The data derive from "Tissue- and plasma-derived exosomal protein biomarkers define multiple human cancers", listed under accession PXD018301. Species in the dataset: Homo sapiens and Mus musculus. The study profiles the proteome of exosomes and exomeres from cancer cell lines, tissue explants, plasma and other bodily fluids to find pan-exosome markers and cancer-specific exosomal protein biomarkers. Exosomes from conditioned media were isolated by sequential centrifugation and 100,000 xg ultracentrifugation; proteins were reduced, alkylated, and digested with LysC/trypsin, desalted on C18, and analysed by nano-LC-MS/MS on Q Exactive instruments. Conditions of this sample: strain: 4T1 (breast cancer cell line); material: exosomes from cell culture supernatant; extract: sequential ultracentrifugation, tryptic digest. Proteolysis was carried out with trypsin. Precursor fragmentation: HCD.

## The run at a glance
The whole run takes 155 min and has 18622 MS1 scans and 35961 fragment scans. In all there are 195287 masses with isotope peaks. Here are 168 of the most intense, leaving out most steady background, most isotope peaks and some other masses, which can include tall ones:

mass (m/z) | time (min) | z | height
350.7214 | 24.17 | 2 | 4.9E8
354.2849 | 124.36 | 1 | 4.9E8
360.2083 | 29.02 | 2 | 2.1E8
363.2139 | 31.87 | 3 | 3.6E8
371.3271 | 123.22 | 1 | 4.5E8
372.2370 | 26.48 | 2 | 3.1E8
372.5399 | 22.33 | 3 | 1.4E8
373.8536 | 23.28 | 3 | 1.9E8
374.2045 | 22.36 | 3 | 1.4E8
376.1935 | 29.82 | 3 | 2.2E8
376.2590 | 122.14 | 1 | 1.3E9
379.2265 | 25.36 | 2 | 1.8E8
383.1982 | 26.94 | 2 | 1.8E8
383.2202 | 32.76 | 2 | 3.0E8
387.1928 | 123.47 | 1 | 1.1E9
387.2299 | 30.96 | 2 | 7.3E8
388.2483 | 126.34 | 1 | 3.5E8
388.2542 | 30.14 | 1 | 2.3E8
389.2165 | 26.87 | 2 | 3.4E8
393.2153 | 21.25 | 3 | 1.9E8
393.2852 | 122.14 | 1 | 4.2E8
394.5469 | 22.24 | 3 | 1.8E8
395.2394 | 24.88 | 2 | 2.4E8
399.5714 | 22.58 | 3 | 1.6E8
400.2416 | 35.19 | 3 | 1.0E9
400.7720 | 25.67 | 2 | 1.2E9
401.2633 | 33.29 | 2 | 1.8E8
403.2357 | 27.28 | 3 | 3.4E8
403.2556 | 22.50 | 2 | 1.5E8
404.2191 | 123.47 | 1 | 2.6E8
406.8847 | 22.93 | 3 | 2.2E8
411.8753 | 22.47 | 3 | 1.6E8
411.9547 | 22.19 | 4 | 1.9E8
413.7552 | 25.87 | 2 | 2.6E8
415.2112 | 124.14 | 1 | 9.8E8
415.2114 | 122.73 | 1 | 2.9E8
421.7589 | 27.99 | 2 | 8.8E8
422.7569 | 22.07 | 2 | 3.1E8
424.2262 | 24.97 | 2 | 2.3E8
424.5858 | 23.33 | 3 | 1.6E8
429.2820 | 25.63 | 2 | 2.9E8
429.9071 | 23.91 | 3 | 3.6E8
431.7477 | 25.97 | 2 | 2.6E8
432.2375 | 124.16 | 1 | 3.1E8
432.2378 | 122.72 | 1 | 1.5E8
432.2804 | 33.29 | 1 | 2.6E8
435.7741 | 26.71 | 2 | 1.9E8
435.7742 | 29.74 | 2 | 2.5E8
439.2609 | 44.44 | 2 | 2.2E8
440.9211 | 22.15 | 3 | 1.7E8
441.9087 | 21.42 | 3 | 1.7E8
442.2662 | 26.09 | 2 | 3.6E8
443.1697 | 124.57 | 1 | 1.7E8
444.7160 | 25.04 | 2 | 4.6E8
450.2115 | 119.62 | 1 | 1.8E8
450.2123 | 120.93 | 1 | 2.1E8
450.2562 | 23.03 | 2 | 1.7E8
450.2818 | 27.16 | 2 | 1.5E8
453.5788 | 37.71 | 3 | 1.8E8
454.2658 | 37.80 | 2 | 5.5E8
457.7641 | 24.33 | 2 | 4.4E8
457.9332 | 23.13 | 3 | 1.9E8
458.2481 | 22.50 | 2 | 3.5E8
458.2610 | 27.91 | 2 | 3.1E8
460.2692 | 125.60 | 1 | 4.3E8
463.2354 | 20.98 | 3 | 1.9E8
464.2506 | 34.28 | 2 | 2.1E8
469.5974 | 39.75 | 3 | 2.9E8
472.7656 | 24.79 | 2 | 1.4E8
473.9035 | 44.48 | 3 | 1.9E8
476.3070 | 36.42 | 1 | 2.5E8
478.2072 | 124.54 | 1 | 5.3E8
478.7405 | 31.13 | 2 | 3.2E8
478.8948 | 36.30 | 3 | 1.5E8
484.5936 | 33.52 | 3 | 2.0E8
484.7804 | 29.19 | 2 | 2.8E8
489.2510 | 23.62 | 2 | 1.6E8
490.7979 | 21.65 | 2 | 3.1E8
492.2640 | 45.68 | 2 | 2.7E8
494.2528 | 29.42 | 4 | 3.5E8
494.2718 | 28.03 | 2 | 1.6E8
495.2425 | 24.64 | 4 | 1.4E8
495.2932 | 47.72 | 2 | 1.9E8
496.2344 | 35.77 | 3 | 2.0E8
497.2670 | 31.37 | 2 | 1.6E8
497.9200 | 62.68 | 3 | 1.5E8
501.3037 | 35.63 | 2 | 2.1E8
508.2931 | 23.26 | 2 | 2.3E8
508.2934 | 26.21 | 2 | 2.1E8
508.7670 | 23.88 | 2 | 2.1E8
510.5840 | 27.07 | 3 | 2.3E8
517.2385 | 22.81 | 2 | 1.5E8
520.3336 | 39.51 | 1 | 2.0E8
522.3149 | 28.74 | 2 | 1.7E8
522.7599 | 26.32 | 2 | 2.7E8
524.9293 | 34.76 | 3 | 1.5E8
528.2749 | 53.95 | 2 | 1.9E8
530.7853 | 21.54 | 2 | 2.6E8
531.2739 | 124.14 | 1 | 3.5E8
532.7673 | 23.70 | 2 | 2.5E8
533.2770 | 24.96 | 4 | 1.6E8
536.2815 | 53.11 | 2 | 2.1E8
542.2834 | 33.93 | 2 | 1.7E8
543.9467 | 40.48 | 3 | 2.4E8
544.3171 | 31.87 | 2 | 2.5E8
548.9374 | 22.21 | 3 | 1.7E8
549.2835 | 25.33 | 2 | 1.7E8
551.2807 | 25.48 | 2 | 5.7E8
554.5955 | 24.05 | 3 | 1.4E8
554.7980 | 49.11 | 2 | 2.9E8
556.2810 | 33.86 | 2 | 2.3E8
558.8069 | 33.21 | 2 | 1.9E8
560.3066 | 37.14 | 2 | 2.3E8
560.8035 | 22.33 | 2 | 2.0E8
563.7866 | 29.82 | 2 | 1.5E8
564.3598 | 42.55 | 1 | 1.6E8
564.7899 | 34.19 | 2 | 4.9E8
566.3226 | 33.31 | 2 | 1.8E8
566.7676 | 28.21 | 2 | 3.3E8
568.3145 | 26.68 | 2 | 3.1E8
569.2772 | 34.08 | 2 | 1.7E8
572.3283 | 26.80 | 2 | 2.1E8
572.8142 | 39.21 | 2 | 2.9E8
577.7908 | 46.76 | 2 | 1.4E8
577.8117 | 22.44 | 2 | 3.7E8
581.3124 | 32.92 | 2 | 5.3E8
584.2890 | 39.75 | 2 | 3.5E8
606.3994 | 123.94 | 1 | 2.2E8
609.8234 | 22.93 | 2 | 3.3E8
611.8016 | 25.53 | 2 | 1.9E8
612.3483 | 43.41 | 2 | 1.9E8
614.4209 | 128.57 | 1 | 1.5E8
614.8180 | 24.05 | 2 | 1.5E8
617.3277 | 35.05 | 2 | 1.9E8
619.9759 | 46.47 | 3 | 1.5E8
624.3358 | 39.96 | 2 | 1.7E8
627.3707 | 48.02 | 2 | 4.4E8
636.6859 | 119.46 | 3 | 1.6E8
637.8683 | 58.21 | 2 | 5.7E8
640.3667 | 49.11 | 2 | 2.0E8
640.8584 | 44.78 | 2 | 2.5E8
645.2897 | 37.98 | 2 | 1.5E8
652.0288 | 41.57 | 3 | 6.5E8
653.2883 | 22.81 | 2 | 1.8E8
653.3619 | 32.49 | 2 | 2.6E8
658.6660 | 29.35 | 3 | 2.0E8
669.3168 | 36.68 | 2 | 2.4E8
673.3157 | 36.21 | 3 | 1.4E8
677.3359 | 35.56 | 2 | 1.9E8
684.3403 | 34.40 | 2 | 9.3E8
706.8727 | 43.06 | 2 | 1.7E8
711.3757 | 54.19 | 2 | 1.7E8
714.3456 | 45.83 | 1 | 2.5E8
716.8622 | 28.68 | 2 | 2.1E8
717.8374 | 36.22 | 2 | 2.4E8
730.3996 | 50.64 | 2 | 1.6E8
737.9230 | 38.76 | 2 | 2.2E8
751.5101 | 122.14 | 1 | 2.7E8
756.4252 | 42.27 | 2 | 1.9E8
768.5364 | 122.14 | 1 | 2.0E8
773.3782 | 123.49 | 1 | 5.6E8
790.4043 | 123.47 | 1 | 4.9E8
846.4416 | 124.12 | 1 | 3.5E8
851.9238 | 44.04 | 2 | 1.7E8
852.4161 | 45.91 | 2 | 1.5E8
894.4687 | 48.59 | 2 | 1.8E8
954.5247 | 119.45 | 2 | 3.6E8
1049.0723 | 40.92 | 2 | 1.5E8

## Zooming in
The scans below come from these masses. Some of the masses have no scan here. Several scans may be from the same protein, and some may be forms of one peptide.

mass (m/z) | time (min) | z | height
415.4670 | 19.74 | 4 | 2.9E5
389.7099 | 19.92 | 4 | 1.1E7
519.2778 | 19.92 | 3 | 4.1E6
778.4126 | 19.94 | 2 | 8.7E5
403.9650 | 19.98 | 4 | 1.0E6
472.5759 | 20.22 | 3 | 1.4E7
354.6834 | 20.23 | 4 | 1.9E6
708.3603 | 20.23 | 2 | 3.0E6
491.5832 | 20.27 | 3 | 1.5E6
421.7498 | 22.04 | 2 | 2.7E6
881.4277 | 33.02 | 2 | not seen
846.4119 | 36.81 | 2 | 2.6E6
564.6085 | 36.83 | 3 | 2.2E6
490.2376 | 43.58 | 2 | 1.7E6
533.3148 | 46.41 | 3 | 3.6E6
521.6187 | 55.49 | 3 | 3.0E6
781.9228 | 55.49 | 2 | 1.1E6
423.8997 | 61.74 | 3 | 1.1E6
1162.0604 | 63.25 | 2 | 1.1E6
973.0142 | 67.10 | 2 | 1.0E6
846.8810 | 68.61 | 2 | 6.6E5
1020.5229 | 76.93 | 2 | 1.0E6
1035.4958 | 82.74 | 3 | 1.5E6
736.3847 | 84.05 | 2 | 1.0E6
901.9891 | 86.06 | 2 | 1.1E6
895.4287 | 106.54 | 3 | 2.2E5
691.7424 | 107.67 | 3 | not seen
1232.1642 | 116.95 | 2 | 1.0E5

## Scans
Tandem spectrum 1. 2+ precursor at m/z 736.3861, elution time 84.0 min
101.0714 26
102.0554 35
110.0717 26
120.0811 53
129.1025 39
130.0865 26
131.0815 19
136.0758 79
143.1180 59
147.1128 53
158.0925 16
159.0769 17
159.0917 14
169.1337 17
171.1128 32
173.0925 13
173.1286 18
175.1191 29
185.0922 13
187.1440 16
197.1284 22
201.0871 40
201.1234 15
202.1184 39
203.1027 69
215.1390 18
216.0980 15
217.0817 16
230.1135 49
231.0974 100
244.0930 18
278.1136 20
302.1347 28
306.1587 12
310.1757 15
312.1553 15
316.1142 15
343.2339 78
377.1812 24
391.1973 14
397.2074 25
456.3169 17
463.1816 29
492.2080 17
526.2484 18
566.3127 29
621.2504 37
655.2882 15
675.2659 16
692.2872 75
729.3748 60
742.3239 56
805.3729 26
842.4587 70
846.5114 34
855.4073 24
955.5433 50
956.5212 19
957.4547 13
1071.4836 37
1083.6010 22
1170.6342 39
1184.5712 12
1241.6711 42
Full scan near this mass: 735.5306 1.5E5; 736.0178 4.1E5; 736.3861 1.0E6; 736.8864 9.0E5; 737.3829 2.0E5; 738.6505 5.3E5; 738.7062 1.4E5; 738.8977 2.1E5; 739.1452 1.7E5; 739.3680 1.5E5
Ions assigned:
y1 175.1191
y2 306.1587
y4 566.3127
y5 729.3748
y6 842.4587
y7 955.5433
y8 1083.6010
y9 1170.6342
y10 1241.6711
b2 231.0974
b3 302.1347
y1-NH3 158.0925
a2 203.1027
imm Q 101.0714
imm E 102.0554
imm F 120.0811
imm Y 136.0758
Proposed peptide: TEASQLLYFLMR, probability 0.99

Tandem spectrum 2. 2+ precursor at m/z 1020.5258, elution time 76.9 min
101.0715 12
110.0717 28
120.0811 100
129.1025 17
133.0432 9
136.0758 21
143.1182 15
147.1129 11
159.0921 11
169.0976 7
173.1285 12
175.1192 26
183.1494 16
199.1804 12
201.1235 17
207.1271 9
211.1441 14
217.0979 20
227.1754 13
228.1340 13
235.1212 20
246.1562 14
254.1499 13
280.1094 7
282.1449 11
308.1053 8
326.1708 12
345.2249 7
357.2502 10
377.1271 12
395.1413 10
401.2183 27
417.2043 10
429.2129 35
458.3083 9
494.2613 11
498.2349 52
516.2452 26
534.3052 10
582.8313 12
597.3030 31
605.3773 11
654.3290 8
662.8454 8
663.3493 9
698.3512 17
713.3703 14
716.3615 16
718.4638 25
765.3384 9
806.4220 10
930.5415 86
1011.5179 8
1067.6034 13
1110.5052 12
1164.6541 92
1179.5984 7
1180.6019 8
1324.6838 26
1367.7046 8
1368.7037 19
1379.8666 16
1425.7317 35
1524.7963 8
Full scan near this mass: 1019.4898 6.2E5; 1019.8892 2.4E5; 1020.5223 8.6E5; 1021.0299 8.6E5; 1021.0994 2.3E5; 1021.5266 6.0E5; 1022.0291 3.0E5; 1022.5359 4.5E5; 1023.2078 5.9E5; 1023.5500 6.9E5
Ions assigned:
y1 175.1192
y2 246.1562
y3 345.2249
y4 458.3083
y5 605.3773
y6 718.4638
y8 930.5415
y9 1067.6034
y9++ 534.3052
y10 1164.6541
y10++ 582.8313
y11 1324.6838
y11++ 662.8454
y12 1425.7317
y12++ 713.3703
y13 1524.7963
y14++ 806.4220
b3 282.1449
b4 429.2129
b5 516.2452
b7 716.3615
b10 1110.5052
y11-NH3++ 654.3290
b5-H2O 498.2349
b6-H2O 597.3030
b7-H2O 698.3512
a3 254.1499
a4 401.2183
p-H2O++ 1011.5179
int. VT-CO 173.1285
int. VT 201.1235
int. PH 235.1212
int. PDI 326.1708
imm Q 101.0715
imm H 110.0717
imm F 120.0811
imm C(cam) 133.0432
y11++ isotope 663.3493
Proposed peptide: [Gln->pyro-Glu]-QGIFSVTC[Carbamidomethyl]PHPDIFLVAR, probability 0.99

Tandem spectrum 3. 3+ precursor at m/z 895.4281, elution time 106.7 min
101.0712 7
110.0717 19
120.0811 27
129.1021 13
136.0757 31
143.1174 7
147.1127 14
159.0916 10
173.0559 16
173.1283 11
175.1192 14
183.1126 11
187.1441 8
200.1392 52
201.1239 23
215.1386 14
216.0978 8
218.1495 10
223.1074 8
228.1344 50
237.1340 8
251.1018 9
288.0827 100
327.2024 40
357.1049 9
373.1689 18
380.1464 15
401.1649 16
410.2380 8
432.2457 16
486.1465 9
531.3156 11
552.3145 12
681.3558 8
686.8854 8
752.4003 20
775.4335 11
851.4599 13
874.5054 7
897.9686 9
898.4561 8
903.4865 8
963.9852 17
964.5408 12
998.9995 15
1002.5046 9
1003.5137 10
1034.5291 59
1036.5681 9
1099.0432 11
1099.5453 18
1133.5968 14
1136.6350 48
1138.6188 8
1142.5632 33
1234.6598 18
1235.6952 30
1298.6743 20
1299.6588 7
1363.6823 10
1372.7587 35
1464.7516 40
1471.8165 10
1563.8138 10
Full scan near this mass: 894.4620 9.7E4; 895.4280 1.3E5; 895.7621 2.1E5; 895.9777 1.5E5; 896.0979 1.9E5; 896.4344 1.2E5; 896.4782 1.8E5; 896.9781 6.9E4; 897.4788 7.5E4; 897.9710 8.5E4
Ions assigned:
y1 175.1192
y4 552.3145
y5 681.3558
y6 752.4003
y7 851.4599
y8 964.5408
y10 1136.6350
y11 1235.6952
y12 1372.7587
y12++ 686.8854
y13 1471.8165
y15++ 897.9686
y17++ 998.9995
y18++ 1034.5291
y19++ 1099.0432
y20++ 1142.5632
b2 173.0559
b3 288.0827
b4 401.1649
a4 373.1689
int. LS-CO 173.1283
int. LS-H2O 183.1126
int. LT-CO 187.1441
int. LS 201.1239
int. LT 215.1386
int. VH 237.1340
imm H 110.0717
imm Y 136.0757
y19++ isotope 1099.5453
Proposed peptide: N[Deamidated]GDLSEAAMC[Carbamidomethyl]YVHVTALVAEYLTR, probability 0.95

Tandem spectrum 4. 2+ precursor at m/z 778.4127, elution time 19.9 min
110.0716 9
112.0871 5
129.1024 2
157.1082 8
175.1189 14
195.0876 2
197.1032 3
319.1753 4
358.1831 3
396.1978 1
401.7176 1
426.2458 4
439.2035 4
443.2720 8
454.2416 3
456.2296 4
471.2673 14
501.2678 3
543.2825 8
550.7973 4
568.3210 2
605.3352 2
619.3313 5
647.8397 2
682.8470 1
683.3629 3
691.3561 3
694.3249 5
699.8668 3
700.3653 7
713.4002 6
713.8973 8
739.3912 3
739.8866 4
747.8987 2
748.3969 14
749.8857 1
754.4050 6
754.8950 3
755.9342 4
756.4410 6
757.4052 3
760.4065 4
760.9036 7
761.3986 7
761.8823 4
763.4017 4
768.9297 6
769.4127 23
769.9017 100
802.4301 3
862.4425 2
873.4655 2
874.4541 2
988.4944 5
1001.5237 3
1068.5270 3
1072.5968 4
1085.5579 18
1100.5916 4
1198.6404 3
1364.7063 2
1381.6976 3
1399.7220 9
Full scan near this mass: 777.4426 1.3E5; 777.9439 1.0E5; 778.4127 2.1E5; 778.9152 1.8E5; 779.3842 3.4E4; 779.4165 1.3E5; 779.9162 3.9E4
Ions assigned:
y1 175.1189
y3 319.1753
y4 456.2296
y6 683.3629
y9 988.4944
y10 1085.5579
y10++ 543.2825
y11 1198.6404
y14 1399.7220
y14++ 700.3653
b4 358.1831
b5 471.2673
b6 568.3210
b8 802.4301
b8++ 401.7176
b9 873.4655
b10 1001.5237
b10++ 501.2678
b11 1100.5916
b11++ 550.7973
b12++ 619.3313
b13++ 647.8397
b14 1381.6976
b14++ 691.3561
y1-H2O 157.1082
y4-NH3 439.2035
y10-NH3 1068.5270
b2-NH3 197.1032
b5-NH3 454.2416
b14-NH3++ 682.8470
a5 443.2720
a11 1072.5968
p-H2O++ 769.4127
p-NH3++ 769.9017
int. HG 195.0876
imm H 110.0716
imm R-NH3 112.0871
Proposed peptide: RGGSLPPHAQVHGSR, probability 0.99

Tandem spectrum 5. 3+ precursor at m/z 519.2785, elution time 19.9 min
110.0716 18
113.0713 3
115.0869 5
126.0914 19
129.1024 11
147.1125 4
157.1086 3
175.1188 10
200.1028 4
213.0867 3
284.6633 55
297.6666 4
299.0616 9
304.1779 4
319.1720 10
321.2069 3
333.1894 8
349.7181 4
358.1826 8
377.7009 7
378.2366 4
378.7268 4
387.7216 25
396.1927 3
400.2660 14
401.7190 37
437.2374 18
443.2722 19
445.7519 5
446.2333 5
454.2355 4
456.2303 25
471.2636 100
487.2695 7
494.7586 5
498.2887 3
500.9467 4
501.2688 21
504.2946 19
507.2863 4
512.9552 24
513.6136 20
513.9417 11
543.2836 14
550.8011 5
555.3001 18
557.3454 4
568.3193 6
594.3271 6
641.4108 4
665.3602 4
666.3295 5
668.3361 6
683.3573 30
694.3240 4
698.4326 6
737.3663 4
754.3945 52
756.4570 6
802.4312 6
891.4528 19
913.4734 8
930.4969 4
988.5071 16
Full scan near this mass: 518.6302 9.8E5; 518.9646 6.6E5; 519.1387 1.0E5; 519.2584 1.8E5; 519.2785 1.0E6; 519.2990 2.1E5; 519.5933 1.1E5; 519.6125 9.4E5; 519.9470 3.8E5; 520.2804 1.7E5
The same neutral mass as scan 4, at another charge and at about the same time. The peaks in common include that scan's b10++, b11++, y1, y3, y4, y6, y9 and y10++.
Ions assigned:
y1 175.1188
y3 319.1720
y4 456.2303
y5 555.3001
y6 683.3573
y7 754.3945
y7++ 377.7009
y8 891.4528
y8++ 446.2333
y9 988.5071
y9++ 494.7586
y10++ 543.2836
b4 358.1826
b5 471.2636
b6 568.3193
b6++ 284.6633
b7++ 333.1894
b8 802.4312
b8++ 401.7190
b9++ 437.2374
b10++ 501.2688
b11++ 550.8011
y1-H2O 157.1086
y6-NH3 666.3295
y7-NH3 737.3663
b5-NH3 454.2355
a5 443.2722
int. AQ 200.1028
imm H 110.0716
Proposed peptide: RGGSLPPHAQVHGSR, probability 0.99

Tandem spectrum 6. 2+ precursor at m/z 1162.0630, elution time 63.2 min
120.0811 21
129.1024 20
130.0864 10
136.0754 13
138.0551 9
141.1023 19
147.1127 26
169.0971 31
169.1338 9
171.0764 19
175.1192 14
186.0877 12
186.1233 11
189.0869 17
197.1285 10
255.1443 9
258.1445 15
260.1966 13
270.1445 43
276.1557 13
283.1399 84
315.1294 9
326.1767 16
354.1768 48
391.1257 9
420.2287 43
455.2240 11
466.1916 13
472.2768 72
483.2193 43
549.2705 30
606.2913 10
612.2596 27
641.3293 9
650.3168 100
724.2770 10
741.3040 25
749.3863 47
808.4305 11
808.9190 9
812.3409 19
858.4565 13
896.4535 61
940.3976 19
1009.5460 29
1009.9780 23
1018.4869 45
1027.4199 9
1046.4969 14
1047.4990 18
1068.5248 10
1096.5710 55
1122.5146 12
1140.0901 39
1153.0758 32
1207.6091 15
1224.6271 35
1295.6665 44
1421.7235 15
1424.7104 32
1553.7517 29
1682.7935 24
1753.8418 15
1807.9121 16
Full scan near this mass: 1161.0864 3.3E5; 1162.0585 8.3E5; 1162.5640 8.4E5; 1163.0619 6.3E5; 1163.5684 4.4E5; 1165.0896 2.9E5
Ions assigned:
y1 147.1127
y2 260.1966
y3 420.2287
y4 549.2705
y5 650.3168
y6 749.3863
y7 896.4535
y8 1009.5460
y9 1096.5710
y10 1224.6271
y11 1295.6665
y12 1424.7104
y13 1553.7517
y14 1682.7935
y15 1753.8418
y18++ 1018.4869
b2 189.0869
b7 641.3293
y1-H2O 129.1024
y1-NH3 130.0864
y10-NH3 1207.6091
y18-NH3++ 1009.9780
b2-H2O 171.0764
b3-H2O 270.1445
int. PA-CO 141.1023
int. PA 169.0971
int. VP-CO 169.1338
int. AN 186.0877
int. VP 197.1285
int. PAN 283.1399
int. NAE 315.1294
int. PANA 354.1768
int. TEC[Carbamidomethyl] 391.1257
int. PANAE 483.2193
int. PANAEE 612.2596
imm F 120.0811
Proposed peptide: STVPANAEEEAQSLFVTEC[Carbamidomethyl]IK, probability 0.99

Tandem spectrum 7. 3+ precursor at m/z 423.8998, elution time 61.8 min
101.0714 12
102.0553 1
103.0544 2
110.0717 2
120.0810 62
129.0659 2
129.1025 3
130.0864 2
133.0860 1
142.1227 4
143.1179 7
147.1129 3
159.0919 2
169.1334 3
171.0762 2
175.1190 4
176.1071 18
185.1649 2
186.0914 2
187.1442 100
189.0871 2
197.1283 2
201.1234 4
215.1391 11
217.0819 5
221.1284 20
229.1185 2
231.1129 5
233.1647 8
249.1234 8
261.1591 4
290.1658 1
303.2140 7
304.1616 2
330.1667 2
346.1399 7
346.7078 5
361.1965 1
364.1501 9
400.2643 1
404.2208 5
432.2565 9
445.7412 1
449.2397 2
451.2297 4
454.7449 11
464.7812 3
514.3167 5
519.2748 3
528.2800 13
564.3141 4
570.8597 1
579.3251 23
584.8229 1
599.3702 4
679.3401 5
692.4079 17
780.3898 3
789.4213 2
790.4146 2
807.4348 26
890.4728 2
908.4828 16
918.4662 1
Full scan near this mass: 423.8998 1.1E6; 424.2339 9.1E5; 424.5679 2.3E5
Ions assigned:
y1 147.1129
y2 303.2140
y3 432.2565
y4 579.3251
y4++ 290.1658
y5 692.4079
y5++ 346.7078
y6 807.4348
y6++ 404.2208
y7 908.4828
y7++ 454.7449
y8++ 528.2800
y9++ 584.8229
b2 215.1391
y1-H2O 129.1025
y1-NH3 130.0864
y6-H2O 789.4213
y6-NH3 790.4146
y7-H2O 890.4728
y7-H2O++ 445.7412
y8-H2O++ 519.2748
b2-H2O 197.1283
a2 187.1442
int. TD-CO 189.0871
int. DL-CO 201.1234
int. TD 217.0819
int. FT-CO 221.1284
int. DL 229.1185
int. FT-H2O 231.1129
int. LF-CO 233.1647
int. FT 249.1234
int. LF 261.1591
int. TDL 330.1667
int. FTD-H2O 346.1399
int. FTD 364.1501
imm E 102.0553
imm F 120.0810
Proposed peptide: TLFTDLFERK, probability 0.99

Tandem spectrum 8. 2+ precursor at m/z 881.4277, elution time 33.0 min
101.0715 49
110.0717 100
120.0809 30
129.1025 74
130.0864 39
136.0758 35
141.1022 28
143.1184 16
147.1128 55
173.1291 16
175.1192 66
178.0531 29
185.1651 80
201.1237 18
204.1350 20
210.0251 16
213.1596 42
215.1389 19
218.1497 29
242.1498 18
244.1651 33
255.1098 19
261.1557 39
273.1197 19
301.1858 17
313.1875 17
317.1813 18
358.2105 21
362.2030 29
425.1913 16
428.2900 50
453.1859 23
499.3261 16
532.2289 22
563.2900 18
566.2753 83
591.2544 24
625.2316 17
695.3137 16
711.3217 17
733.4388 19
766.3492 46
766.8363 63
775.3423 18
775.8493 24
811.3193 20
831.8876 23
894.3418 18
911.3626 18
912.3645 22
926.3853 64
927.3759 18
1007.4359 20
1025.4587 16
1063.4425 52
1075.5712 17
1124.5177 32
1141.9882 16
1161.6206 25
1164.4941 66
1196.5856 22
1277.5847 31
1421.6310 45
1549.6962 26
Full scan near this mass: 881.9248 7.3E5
Ions assigned:
y1 175.1192
y4 566.2753
y5 695.3137
y6 766.3492
y7 926.3853
y8 1063.4425
y8++ 532.2289
y9 1164.4941
y10 1277.5847
y12 1421.6310
y12++ 711.3217
y13 1549.6962
y13++ 775.3423
y14++ 831.8876
b2 213.1596
b11 1196.5856
y13-NH3++ 766.8363
a2 185.1651
int. SI-CO 173.1291
int. SI 201.1237
int. IT 215.1389
int. LQ 242.1498
int. QGS-H2O 255.1098
int. QGS 273.1197
imm Q 101.0715
imm H 110.0717
imm Y 136.0758
y13++ isotope 775.8493
Proposed peptide: VLQGSITHC[Carbamidomethyl]AEPYMR, probability 0.99

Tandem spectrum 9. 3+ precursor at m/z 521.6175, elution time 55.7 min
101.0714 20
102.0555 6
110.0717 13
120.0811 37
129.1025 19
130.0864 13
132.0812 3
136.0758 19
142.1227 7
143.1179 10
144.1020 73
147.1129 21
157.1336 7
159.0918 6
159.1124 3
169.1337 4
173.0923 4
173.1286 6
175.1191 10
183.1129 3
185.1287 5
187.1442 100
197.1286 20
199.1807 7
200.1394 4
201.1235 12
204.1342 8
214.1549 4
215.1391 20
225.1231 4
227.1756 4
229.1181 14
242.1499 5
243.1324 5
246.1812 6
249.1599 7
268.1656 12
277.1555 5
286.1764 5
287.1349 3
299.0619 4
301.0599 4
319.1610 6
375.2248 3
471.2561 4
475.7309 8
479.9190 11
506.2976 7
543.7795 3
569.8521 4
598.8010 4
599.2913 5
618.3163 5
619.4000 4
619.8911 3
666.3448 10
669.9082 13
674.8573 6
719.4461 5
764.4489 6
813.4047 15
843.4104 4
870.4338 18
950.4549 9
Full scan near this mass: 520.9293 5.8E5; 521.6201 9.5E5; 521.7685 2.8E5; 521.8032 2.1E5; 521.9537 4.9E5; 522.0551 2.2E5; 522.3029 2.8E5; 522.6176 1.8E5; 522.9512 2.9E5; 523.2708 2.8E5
Ions assigned:
y1 147.1129
y2 246.1812
y4 506.2976
y7 950.4549
y7++ 475.7309
y10++ 618.3163
y11++ 674.8573
b2 215.1391
y1-H2O 129.1025
y1-NH3 130.0864
y11-NH3++ 666.3448
b2-H2O 197.1286
a2 187.1442
int. AI-CO 157.1336
int. TA 173.0923
int. AI 185.1287
int. IL-CO 199.1807
int. IL 227.1756
int. LTA-H2O 268.1656
int. LTA 286.1764
imm H 110.0717
imm F 120.0811
imm Y 136.0758
Proposed peptide: TILTAIHC[Carbamidomethyl]FPYVK, probability 0.99

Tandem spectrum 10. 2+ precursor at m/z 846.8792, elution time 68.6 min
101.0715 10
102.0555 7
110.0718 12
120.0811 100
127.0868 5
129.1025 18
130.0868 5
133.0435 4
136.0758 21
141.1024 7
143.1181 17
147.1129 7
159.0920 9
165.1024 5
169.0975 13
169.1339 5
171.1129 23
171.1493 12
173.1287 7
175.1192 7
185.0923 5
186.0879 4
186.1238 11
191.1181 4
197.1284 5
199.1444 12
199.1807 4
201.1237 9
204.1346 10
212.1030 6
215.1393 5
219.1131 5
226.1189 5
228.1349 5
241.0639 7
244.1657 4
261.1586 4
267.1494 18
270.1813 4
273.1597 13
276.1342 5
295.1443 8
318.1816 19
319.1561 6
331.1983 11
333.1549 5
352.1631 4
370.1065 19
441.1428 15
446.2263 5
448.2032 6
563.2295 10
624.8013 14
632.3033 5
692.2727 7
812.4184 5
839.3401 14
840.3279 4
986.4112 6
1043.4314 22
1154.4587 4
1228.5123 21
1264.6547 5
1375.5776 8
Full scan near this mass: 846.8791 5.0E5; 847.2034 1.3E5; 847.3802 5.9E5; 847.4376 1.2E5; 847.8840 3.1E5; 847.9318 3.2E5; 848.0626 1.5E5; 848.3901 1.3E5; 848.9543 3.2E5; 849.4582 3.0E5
Ions assigned:
y1 147.1129
y2 204.1346
y4 448.2032
y5 563.2295
y6 692.2727
y7 839.3401
y8 986.4112
y9 1043.4314
y11 1228.5123
y12 1375.5776
b2 171.1129
b3 318.1816
y1-H2O 129.1025
y1-NH3 130.0868
y2-H2O 186.1238
y10-NH3 1154.4587
a2 143.1181
int. GQ 186.0879
int. AF-CO 191.1181
int. AF 219.1131
int. FF-CO 267.1494
int. FF 295.1443
int. FGQ 333.1549
int. FFG 352.1631
imm Q 101.0715
imm E 102.0555
imm F 120.0811
Proposed peptide: VAFFGQGFFEDEDGK, probability 0.99

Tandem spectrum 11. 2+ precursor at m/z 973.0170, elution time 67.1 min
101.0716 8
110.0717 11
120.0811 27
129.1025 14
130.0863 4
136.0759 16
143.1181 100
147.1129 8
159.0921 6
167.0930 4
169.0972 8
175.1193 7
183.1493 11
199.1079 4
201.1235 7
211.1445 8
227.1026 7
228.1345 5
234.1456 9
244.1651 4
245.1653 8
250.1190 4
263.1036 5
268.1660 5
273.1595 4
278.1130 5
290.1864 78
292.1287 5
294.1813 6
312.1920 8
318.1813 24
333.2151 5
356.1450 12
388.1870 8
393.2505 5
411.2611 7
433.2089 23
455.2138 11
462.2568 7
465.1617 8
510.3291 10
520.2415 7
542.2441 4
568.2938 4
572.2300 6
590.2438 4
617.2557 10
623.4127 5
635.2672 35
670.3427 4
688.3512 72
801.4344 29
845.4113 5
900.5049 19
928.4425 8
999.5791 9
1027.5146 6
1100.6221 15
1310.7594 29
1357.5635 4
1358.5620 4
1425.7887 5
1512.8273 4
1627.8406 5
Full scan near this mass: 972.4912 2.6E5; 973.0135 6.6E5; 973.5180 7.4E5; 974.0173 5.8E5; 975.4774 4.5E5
Ions assigned:
y1 147.1129
y2 234.1456
y3 333.2151
y4 462.2568
y6 688.3512
y7 801.4344
y8 900.5049
y9 999.5791
y10 1100.6221
y12 1310.7594
y13 1425.7887
y14 1512.8273
y15 1627.8406
b2 318.1813
b3 433.2089
b4 520.2415
b5 635.2672
b7 845.4113
y1-H2O 129.1025
y1-NH3 130.0863
y6-H2O 670.3427
b5-H2O 617.2557
b8-H2O 928.4425
b9-H2O 1027.5146
a1 143.1181
a2 290.1864
int. PI-CO 183.1493
int. PE-CO 199.1079
int. TV 201.1235
int. PI 211.1445
int. PE 227.1026
int. FD 263.1036
int. PIT-H2O 294.1813
int. PIT 312.1920
int. PEE 356.1450
int. PITV 411.2611
int. PEEV 455.2138
int. FDSD 465.1617
int. PITVV 510.3291
int. PEEVS 542.2441
int. PITVVL 623.4127
imm F 120.0811
Proposed peptide: [Carbamidomethyl]-LFDSDPITVVLPEEVSK, probability 0.75 or none of these, probability 0.25

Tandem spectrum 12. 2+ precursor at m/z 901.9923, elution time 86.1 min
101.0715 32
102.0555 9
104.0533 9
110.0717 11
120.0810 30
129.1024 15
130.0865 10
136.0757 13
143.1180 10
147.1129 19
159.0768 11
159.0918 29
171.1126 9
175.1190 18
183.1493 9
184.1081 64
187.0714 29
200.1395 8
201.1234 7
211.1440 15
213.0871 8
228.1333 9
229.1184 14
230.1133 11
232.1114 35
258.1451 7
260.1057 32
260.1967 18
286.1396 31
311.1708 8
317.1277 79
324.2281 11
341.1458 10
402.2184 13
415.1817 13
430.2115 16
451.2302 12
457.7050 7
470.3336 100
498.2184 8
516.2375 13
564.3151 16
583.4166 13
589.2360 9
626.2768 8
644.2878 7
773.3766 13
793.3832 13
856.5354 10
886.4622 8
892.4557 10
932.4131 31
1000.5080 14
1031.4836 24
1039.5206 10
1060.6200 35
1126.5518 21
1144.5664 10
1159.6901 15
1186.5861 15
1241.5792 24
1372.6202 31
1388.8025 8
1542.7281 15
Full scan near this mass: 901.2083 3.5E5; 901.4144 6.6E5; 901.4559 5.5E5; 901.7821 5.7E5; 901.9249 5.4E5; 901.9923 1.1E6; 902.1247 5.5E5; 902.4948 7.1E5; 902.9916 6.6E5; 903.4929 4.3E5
Ions assigned:
y1 147.1129
y2 260.1967
y4 470.3336
y5 583.4166
y7 856.5354
y9 1060.6200
y10 1159.6901
y12 1388.8025
b2 187.0714
b3 286.1396
b4 415.1817
b6 644.2878
y1-H2O 129.1024
y1-NH3 130.0865
b5-H2O 498.2184
b6-H2O 626.2768
a2 159.0768
a3 258.1451
int. LPL 324.2281
imm Q 101.0715
imm E 102.0555
imm F 120.0810
imm W 159.0918
Proposed peptide: DAVETQVGFSWLPLLK, probability 0.99
Likely also present: ARDMDLTEVITGTLWNLSSHDSIK, 3+, precursor 901.45. Ions: b5 589.2360, y7 773.3766, y8 886.4622, b8 932.4131, y9 1000.5080, b9 1031.4836, b10 1144.5664, y10 1186.5861

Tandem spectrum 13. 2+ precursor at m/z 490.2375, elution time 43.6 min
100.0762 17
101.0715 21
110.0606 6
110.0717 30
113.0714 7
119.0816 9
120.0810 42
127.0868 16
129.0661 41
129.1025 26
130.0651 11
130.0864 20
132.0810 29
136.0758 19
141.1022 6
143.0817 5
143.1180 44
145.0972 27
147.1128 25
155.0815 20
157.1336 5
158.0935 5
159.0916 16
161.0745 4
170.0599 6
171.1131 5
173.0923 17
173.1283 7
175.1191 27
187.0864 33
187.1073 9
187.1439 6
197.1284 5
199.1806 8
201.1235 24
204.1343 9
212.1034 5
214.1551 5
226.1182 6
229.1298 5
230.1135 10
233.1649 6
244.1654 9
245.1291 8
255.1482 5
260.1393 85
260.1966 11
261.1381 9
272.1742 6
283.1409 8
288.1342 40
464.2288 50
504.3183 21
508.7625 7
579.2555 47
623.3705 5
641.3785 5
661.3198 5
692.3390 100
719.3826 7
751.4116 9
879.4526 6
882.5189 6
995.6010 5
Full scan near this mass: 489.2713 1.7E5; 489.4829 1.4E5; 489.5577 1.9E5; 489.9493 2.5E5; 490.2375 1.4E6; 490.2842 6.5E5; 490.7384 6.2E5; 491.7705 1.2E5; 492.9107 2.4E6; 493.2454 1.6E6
Ions assigned:
y1 175.1191
y4 464.2288
y5 579.2555
y6 692.3390
b2 288.1342
y1-NH3 158.0935
y2-NH3 229.1298
a2 260.1393
imm W 159.0916
Proposed peptide: TWLDSMAR, probability 0.99

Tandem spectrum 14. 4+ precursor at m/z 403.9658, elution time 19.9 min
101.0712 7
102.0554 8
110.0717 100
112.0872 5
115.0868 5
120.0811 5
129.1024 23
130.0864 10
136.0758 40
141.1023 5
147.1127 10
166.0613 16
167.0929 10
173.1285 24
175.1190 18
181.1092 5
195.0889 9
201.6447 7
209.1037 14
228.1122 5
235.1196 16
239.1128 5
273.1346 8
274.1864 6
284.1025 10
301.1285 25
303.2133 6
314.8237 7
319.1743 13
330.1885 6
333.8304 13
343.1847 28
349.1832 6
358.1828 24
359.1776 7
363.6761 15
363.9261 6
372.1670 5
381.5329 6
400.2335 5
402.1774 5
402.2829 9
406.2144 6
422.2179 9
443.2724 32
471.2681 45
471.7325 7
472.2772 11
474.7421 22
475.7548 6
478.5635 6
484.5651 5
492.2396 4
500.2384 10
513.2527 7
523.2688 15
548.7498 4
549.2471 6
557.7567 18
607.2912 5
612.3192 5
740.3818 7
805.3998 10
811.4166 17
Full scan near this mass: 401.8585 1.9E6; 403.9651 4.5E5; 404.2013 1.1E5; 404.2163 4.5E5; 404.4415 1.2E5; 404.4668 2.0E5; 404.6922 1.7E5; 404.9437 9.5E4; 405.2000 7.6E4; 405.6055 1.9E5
Compared with scan 5, the neutral mass is about 57.02 Da heavier. Recurring here: that scan's b4, b5, y1 and y3. Shifted by that mass, divided by the ion's charge: that scan's y4 to 513.2527, y5 to 612.3192, y6 to 740.3818, y7 to 811.4166, y7++ to 406.2144.
Ions assigned:
y1 175.1190
y3 319.1743
y4 513.2527
y5 612.3192
y6 740.3818
y7 811.4166
y7++ 406.2144
y8++ 474.7421
y9++ 523.2688
y9+++ 349.1832
y10+++ 381.5329
b4 358.1828
b5 471.2681
a4 330.1885
a5 443.2724
int. QVH[Carbamidomethyl] 422.2179
imm Q 101.0712
imm H 110.0717
imm R-NH3 112.0872
Proposed peptide: RGGSLPPHAQVH[Carbamidomethyl]GSR, probability 0.75 or none of these, probability 0.25

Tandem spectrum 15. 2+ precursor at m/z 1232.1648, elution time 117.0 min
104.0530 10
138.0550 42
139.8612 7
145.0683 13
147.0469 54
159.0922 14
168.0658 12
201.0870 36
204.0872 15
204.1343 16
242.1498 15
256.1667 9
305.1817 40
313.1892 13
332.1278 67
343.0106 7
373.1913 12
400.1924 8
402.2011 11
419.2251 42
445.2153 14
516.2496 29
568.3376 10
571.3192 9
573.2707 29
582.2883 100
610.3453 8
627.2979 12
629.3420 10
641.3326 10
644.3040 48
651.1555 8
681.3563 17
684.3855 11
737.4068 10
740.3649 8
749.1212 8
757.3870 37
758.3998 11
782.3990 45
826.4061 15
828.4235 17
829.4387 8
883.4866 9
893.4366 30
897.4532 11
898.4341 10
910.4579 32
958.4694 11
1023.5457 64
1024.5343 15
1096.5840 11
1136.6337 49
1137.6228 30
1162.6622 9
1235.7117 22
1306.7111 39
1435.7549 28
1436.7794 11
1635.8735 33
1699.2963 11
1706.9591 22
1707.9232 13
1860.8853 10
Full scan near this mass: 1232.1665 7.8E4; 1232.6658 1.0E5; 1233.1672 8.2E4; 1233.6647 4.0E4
Ions assigned: nothing assigned
Proposed peptide: no confident match

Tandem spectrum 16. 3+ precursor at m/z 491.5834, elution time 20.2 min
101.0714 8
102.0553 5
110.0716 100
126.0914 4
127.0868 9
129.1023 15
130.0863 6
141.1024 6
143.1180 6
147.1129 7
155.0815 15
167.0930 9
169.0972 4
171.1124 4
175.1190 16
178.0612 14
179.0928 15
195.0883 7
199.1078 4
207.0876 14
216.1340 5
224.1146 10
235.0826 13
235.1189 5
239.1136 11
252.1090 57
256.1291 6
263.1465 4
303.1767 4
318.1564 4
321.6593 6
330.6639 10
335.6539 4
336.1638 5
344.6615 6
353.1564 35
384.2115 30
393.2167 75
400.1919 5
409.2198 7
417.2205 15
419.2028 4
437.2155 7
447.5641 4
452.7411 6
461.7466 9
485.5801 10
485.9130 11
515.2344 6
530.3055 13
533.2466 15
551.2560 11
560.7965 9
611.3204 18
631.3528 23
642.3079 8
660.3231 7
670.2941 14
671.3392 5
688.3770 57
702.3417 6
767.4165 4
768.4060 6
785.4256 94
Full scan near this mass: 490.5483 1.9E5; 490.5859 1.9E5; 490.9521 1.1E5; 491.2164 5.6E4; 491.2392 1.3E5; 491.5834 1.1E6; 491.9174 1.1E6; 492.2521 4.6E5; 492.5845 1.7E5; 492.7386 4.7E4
Ions assigned:
y1 175.1190
y2 303.1767
y3 417.2205
y4 530.3055
y5 631.3528
y6 688.3770
y7 785.4256
y7++ 393.2167
y8++ 461.7466
y10++ 560.7965
y11++ 611.3204
b2 252.1090
b3 353.1564
b5 551.2560
b6++ 344.6615
y3-NH3 400.1919
y7-H2O 767.4165
y7-NH3 768.4060
y7-H2O++ 384.2115
y8-H2O++ 452.7411
b5-H2O 533.2466
b6-H2O++ 335.6539
a2 224.1146
p-H2O+++ 485.5801
p-NH3+++ 485.9130
int. PG-CO 127.0868
int. PG 155.0815
int. TP-CO 171.1124
int. TP 199.1078
int. HP 235.1189
int. HT 239.1136
int. PGT 256.1291
int. HTP-H2O 318.1564
int. HTP 336.1638
int. HTPT 437.2155
imm Q 101.0714
imm H 110.0716
Proposed peptide: [Carbamidomethyl]-GHTPTHPGTLNQR, probability 0.50 or GH[Carbamidomethyl]TPTHPGTLNQR, probability 0.20 or none of these, probability 0.30

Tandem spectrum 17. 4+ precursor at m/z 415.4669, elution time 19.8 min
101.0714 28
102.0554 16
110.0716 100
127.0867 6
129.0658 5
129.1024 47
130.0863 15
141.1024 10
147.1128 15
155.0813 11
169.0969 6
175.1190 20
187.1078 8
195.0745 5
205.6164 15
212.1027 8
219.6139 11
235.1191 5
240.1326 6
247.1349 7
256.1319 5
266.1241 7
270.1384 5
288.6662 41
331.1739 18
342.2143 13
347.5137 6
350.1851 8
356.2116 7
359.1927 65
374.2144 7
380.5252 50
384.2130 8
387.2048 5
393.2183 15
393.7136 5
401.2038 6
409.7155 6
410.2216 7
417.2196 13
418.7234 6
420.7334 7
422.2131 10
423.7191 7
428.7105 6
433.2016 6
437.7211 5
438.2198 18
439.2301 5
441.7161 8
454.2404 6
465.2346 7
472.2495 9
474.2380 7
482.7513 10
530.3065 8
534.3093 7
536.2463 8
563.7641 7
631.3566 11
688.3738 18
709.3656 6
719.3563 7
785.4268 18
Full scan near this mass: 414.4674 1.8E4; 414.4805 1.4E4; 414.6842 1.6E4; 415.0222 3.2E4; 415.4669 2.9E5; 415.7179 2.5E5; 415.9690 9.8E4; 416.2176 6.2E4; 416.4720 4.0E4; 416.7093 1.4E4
Ions assigned:
y1 175.1190
y3 417.2196
y4 530.3065
y5 631.3566
y6 688.3738
y7 785.4268
y7++ 393.2183
b4 438.2198
b4++ 219.6139
b5++ 270.1384
b8++ 437.7211
y7-H2O++ 384.2130
b7-H2O 719.3563
b8-H2O++ 428.7105
imm Q 101.0714
imm H 110.0716
Proposed peptide: SRGHTPTHPGTLNQR, probability 0.99

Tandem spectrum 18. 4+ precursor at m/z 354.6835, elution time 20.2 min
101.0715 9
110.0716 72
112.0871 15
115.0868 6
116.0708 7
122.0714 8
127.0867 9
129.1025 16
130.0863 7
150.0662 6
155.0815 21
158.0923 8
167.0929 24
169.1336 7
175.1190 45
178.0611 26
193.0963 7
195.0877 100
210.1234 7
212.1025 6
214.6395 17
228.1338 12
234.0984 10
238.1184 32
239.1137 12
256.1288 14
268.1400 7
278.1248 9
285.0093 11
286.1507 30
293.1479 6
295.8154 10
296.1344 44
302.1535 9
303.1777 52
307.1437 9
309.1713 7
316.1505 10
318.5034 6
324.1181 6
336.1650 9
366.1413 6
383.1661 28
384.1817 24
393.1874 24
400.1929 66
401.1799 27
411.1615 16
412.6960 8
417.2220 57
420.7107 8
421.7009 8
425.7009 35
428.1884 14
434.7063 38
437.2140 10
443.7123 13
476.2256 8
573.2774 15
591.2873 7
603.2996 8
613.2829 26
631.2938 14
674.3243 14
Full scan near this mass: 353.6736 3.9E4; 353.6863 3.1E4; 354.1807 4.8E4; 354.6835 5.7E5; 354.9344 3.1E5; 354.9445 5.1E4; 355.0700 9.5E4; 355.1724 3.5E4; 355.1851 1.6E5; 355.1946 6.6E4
Compared with scan 17, this peptide measures about 243.13 Da lighter. Recurring here: scan 17's y1 and y3. Shifted by that mass, divided by the ion's charge: scan 17's b4 to 195.0877 (b2 here), b8++ to 316.1505 (b6++ here).
Ions assigned:
y1 175.1190
y2 303.1777
y3 417.2220
b2 195.0877
b3 296.1344
b4 393.1874
b6 631.2938
b6++ 316.1505
b9++ 443.7123
y1-NH3 158.0923
y2-NH3 286.1507
y3-NH3 400.1929
b3-H2O 278.1248
b5-H2O 476.2256
b6-H2O 613.2829
b6-H2O++ 307.1437
b8-H2O++ 384.1817
b9-H2O++ 434.7063
a2 167.0929
a3 268.1400
a6 603.2996
int. PG-CO 127.0867
int. PG 155.0815
int. LN 228.1338
int. PGT-H2O 238.1184
int. HT 239.1137
int. PGT 256.1288
int. HTP 336.1650
int. HTPT 437.2140
int. PTHPGT 591.2873
imm Q 101.0715
imm H 110.0716
imm R-NH3 112.0871
Proposed peptide: GHTPTHPGTLNQR, probability 0.99

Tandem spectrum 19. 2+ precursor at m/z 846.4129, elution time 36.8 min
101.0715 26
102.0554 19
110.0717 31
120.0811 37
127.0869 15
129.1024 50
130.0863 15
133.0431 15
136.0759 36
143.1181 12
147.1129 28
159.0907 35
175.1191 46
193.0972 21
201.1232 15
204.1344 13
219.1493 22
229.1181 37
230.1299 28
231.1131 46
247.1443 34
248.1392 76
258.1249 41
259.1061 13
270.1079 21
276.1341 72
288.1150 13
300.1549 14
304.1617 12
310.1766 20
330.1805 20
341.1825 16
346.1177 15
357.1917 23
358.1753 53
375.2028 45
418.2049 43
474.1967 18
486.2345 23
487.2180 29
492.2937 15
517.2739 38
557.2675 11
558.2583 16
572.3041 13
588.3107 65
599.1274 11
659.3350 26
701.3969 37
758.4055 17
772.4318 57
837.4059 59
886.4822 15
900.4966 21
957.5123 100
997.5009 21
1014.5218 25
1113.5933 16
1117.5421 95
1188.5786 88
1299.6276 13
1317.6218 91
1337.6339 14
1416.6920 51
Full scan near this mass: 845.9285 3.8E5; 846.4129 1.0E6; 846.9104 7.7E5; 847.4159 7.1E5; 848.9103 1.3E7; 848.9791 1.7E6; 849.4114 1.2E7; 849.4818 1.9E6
Ions assigned:
y1 175.1191
y2 304.1617
y3 418.2049
y4 517.2739
y5 588.3107
y6 701.3969
y7 772.4318
y8 900.4966
y9 957.5123
y10 1117.5421
y11 1188.5786
y12 1317.6218
y13 1416.6920
b2 276.1341
b3 375.2028
b2-H2O 258.1249
b2-NH3 259.1061
b3-H2O 357.1917
b3-NH3 358.1753
b4-H2O 486.2345
b4-NH3 487.2180
b5-H2O 557.2675
b5-NH3 558.2583
a1 101.0715
a2 248.1392
p-H2O++ 837.4059
int. VE-CO 201.1232
int. FV-CO 219.1493
int. VE 229.1181
int. FV 247.1443
int. VEA 300.1549
int. C[Carbamidomethyl]GQ 346.1177
imm E 102.0554
imm F 120.0811
imm C(cam) 133.0431
Proposed peptide: QFVEAC[Carbamidomethyl]GQALAVNER, probability 0.99

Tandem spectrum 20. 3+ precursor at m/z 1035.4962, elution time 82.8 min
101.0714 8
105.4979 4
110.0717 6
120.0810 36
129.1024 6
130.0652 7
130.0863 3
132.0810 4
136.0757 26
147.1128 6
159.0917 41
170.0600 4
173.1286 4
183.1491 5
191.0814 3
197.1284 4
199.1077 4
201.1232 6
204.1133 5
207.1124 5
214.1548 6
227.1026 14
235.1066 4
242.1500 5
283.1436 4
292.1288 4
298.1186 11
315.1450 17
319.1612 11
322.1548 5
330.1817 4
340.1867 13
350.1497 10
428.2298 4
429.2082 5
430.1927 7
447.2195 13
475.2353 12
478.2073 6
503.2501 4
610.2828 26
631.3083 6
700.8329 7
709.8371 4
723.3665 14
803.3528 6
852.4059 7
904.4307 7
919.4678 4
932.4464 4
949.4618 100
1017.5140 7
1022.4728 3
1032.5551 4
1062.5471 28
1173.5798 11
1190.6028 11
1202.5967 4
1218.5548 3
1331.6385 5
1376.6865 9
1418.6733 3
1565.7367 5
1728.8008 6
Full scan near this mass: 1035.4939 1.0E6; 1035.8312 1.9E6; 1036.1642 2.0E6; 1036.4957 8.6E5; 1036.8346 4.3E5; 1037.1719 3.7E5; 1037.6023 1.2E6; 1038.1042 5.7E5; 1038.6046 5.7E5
Ions assigned:
y1 147.1128
y3 319.1612
y4 447.2195
y5 610.2828
y6 723.3665
y7 852.4059
y8 949.4618
y8++ 475.2353
y9 1062.5471
y10 1190.6028
y11 1376.6865
b2 201.1232
b8 904.4307
b9 1017.5140
b11 1202.5967
b12 1331.6385
b13 1418.6733
b13++ 709.8371
b14 1565.7367
b15 1728.8008
y1-H2O 129.1024
y1-NH3 130.0863
y4-H2O 429.2082
y4-NH3 430.1927
y10-NH3 1173.5798
b3-H2O 330.1817
b13-H2O++ 700.8329
a2 173.1286
int. PE-CO 199.1077
int. SF-CO 207.1124
int. QL-CO 214.1548
int. PE 227.1026
int. SF 235.1066
int. QL 242.1500
int. YQ 292.1288
int. WQ 315.1450
int. YW-CO 322.1548
int. LPE 340.1867
int. YW 350.1497
int. WQL 428.2298
int. YWQ 478.2073
int. PEIY 503.2501
int. PEIYQ 631.3083
imm Q 101.0714
imm H 110.0717
imm F 120.0810
imm Y 136.0757
imm W 159.0917
Proposed peptide: LSFSNFAHLGQESFYWQLPEIYQGDK, probability 0.99

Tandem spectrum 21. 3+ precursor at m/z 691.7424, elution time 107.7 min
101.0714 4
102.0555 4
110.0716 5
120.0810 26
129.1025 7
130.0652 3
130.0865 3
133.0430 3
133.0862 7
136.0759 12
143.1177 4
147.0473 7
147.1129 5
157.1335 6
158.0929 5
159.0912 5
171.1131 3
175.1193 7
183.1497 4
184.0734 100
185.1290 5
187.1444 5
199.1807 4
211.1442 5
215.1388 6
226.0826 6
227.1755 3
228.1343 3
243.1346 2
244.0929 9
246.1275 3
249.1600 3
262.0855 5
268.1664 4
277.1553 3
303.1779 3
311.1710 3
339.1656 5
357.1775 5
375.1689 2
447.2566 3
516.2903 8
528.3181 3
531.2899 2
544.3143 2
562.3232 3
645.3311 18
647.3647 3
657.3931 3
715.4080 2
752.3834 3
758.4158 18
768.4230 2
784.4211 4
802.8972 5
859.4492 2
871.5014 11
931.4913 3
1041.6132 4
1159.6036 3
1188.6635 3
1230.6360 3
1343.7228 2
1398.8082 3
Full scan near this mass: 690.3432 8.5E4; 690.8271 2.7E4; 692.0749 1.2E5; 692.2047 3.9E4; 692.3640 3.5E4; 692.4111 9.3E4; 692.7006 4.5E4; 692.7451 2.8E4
Ions assigned:
y1 175.1193
y2 303.1779
y4 516.2903
y5 645.3311
y6 758.4158
y7 871.5014
y9 1041.6132
y12 1398.8082
b2 185.1290
b5 562.3232
y1-NH3 158.0929
b3-H2O 268.1664
b5-H2O 544.3143
b6-H2O 657.3931
a2 157.1335
int. IEN-H2O 339.1656
int. IEN 357.1775
int. PLFGL 528.3181
imm Q 101.0714
imm E 102.0555
imm F 120.0810
imm Y 136.0759
Proposed peptide: IATLYLPLFGLLIENVQR, probability 0.99

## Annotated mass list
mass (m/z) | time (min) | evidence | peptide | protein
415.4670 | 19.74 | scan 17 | SRGHTPTHPGTLNQR | Hspg2
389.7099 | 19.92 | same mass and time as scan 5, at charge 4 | RGGSLPPHAQVHGSR | a variant or close relative of Hspg2
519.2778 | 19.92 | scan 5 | RGGSLPPHAQVHGSR | a variant or close relative of Hspg2
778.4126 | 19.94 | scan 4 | RGGSLPPHAQVHGSR | a variant or close relative of Hspg2
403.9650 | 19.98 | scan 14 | RGGSLPPHAQVH[Carbamidomethyl]GSR (uncertain) | a variant or close relative of Hspg2, if the peptide is right
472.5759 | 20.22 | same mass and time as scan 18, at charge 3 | GHTPTHPGTLNQR | Hspg2
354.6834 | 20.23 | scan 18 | GHTPTHPGTLNQR | Hspg2
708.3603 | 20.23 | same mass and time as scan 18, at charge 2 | GHTPTHPGTLNQR | Hspg2
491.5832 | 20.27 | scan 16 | [Carbamidomethyl]-GHTPTHPGTLNQR (uncertain) | Hspg2, if the peptide is right
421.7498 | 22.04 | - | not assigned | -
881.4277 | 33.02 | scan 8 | VLQGSITHC[Carbamidomethyl]AEPYMR | Dock9
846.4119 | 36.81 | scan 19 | QFVEAC[Carbamidomethyl]GQALAVNER | Dock9
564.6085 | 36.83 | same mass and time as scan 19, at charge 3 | QFVEAC[Carbamidomethyl]GQALAVNER | Dock9
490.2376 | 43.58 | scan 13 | TWLDSMAR | Dock9
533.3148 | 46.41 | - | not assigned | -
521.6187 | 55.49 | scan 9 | TILTAIHC[Carbamidomethyl]FPYVK | Dock9
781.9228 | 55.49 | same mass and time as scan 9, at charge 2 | TILTAIHC[Carbamidomethyl]FPYVK | Dock9
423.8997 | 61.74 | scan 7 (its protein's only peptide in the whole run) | TLFTDLFERK | Csnk1g1 (rests on one peptide)
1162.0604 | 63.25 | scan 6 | STVPANAEEEAQSLFVTEC[Carbamidomethyl]IK | Dock9
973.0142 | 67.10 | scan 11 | [Carbamidomethyl]-LFDSDPITVVLPEEVSK (uncertain) | Clu, if the peptide is right
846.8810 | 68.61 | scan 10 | VAFFGQGFFEDEDGK | a variant or close relative of Dock9
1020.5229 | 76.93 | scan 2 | [Gln->pyro-Glu]-QGIFSVTC[Carbamidomethyl]PHPDIFLVAR | Dock9
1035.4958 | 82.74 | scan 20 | LSFSNFAHLGQESFYWQLPEIYQGDK | Hspg2
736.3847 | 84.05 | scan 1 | TEASQLLYFLMR | Dock9
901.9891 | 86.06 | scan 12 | DAVETQVGFSWLPLLK | Dock9
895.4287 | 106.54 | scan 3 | N[Deamidated]GDLSEAAMC[Carbamidomethyl]YVHVTALVAEYLTR | Dock9
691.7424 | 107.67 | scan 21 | IATLYLPLFGLLIENVQR | Dock9
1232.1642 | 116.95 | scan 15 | not assigned | -

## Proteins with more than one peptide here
- Scans 1, 2, 3, 6, 8, 9, 10, 12, 13, 19 and 21: 11 peptides of Dedicator of cytokinesis protein 9 (Dock9, Q8BIK4) or of its close relatives.
- Scans 4, 5, 17, 18 and 20: 4 peptides of Basement membrane-specific heparan sulfate proteoglycan core protein (Hspg2, Q05793) or of its close relatives. Scans 14 and 16 may belong here too.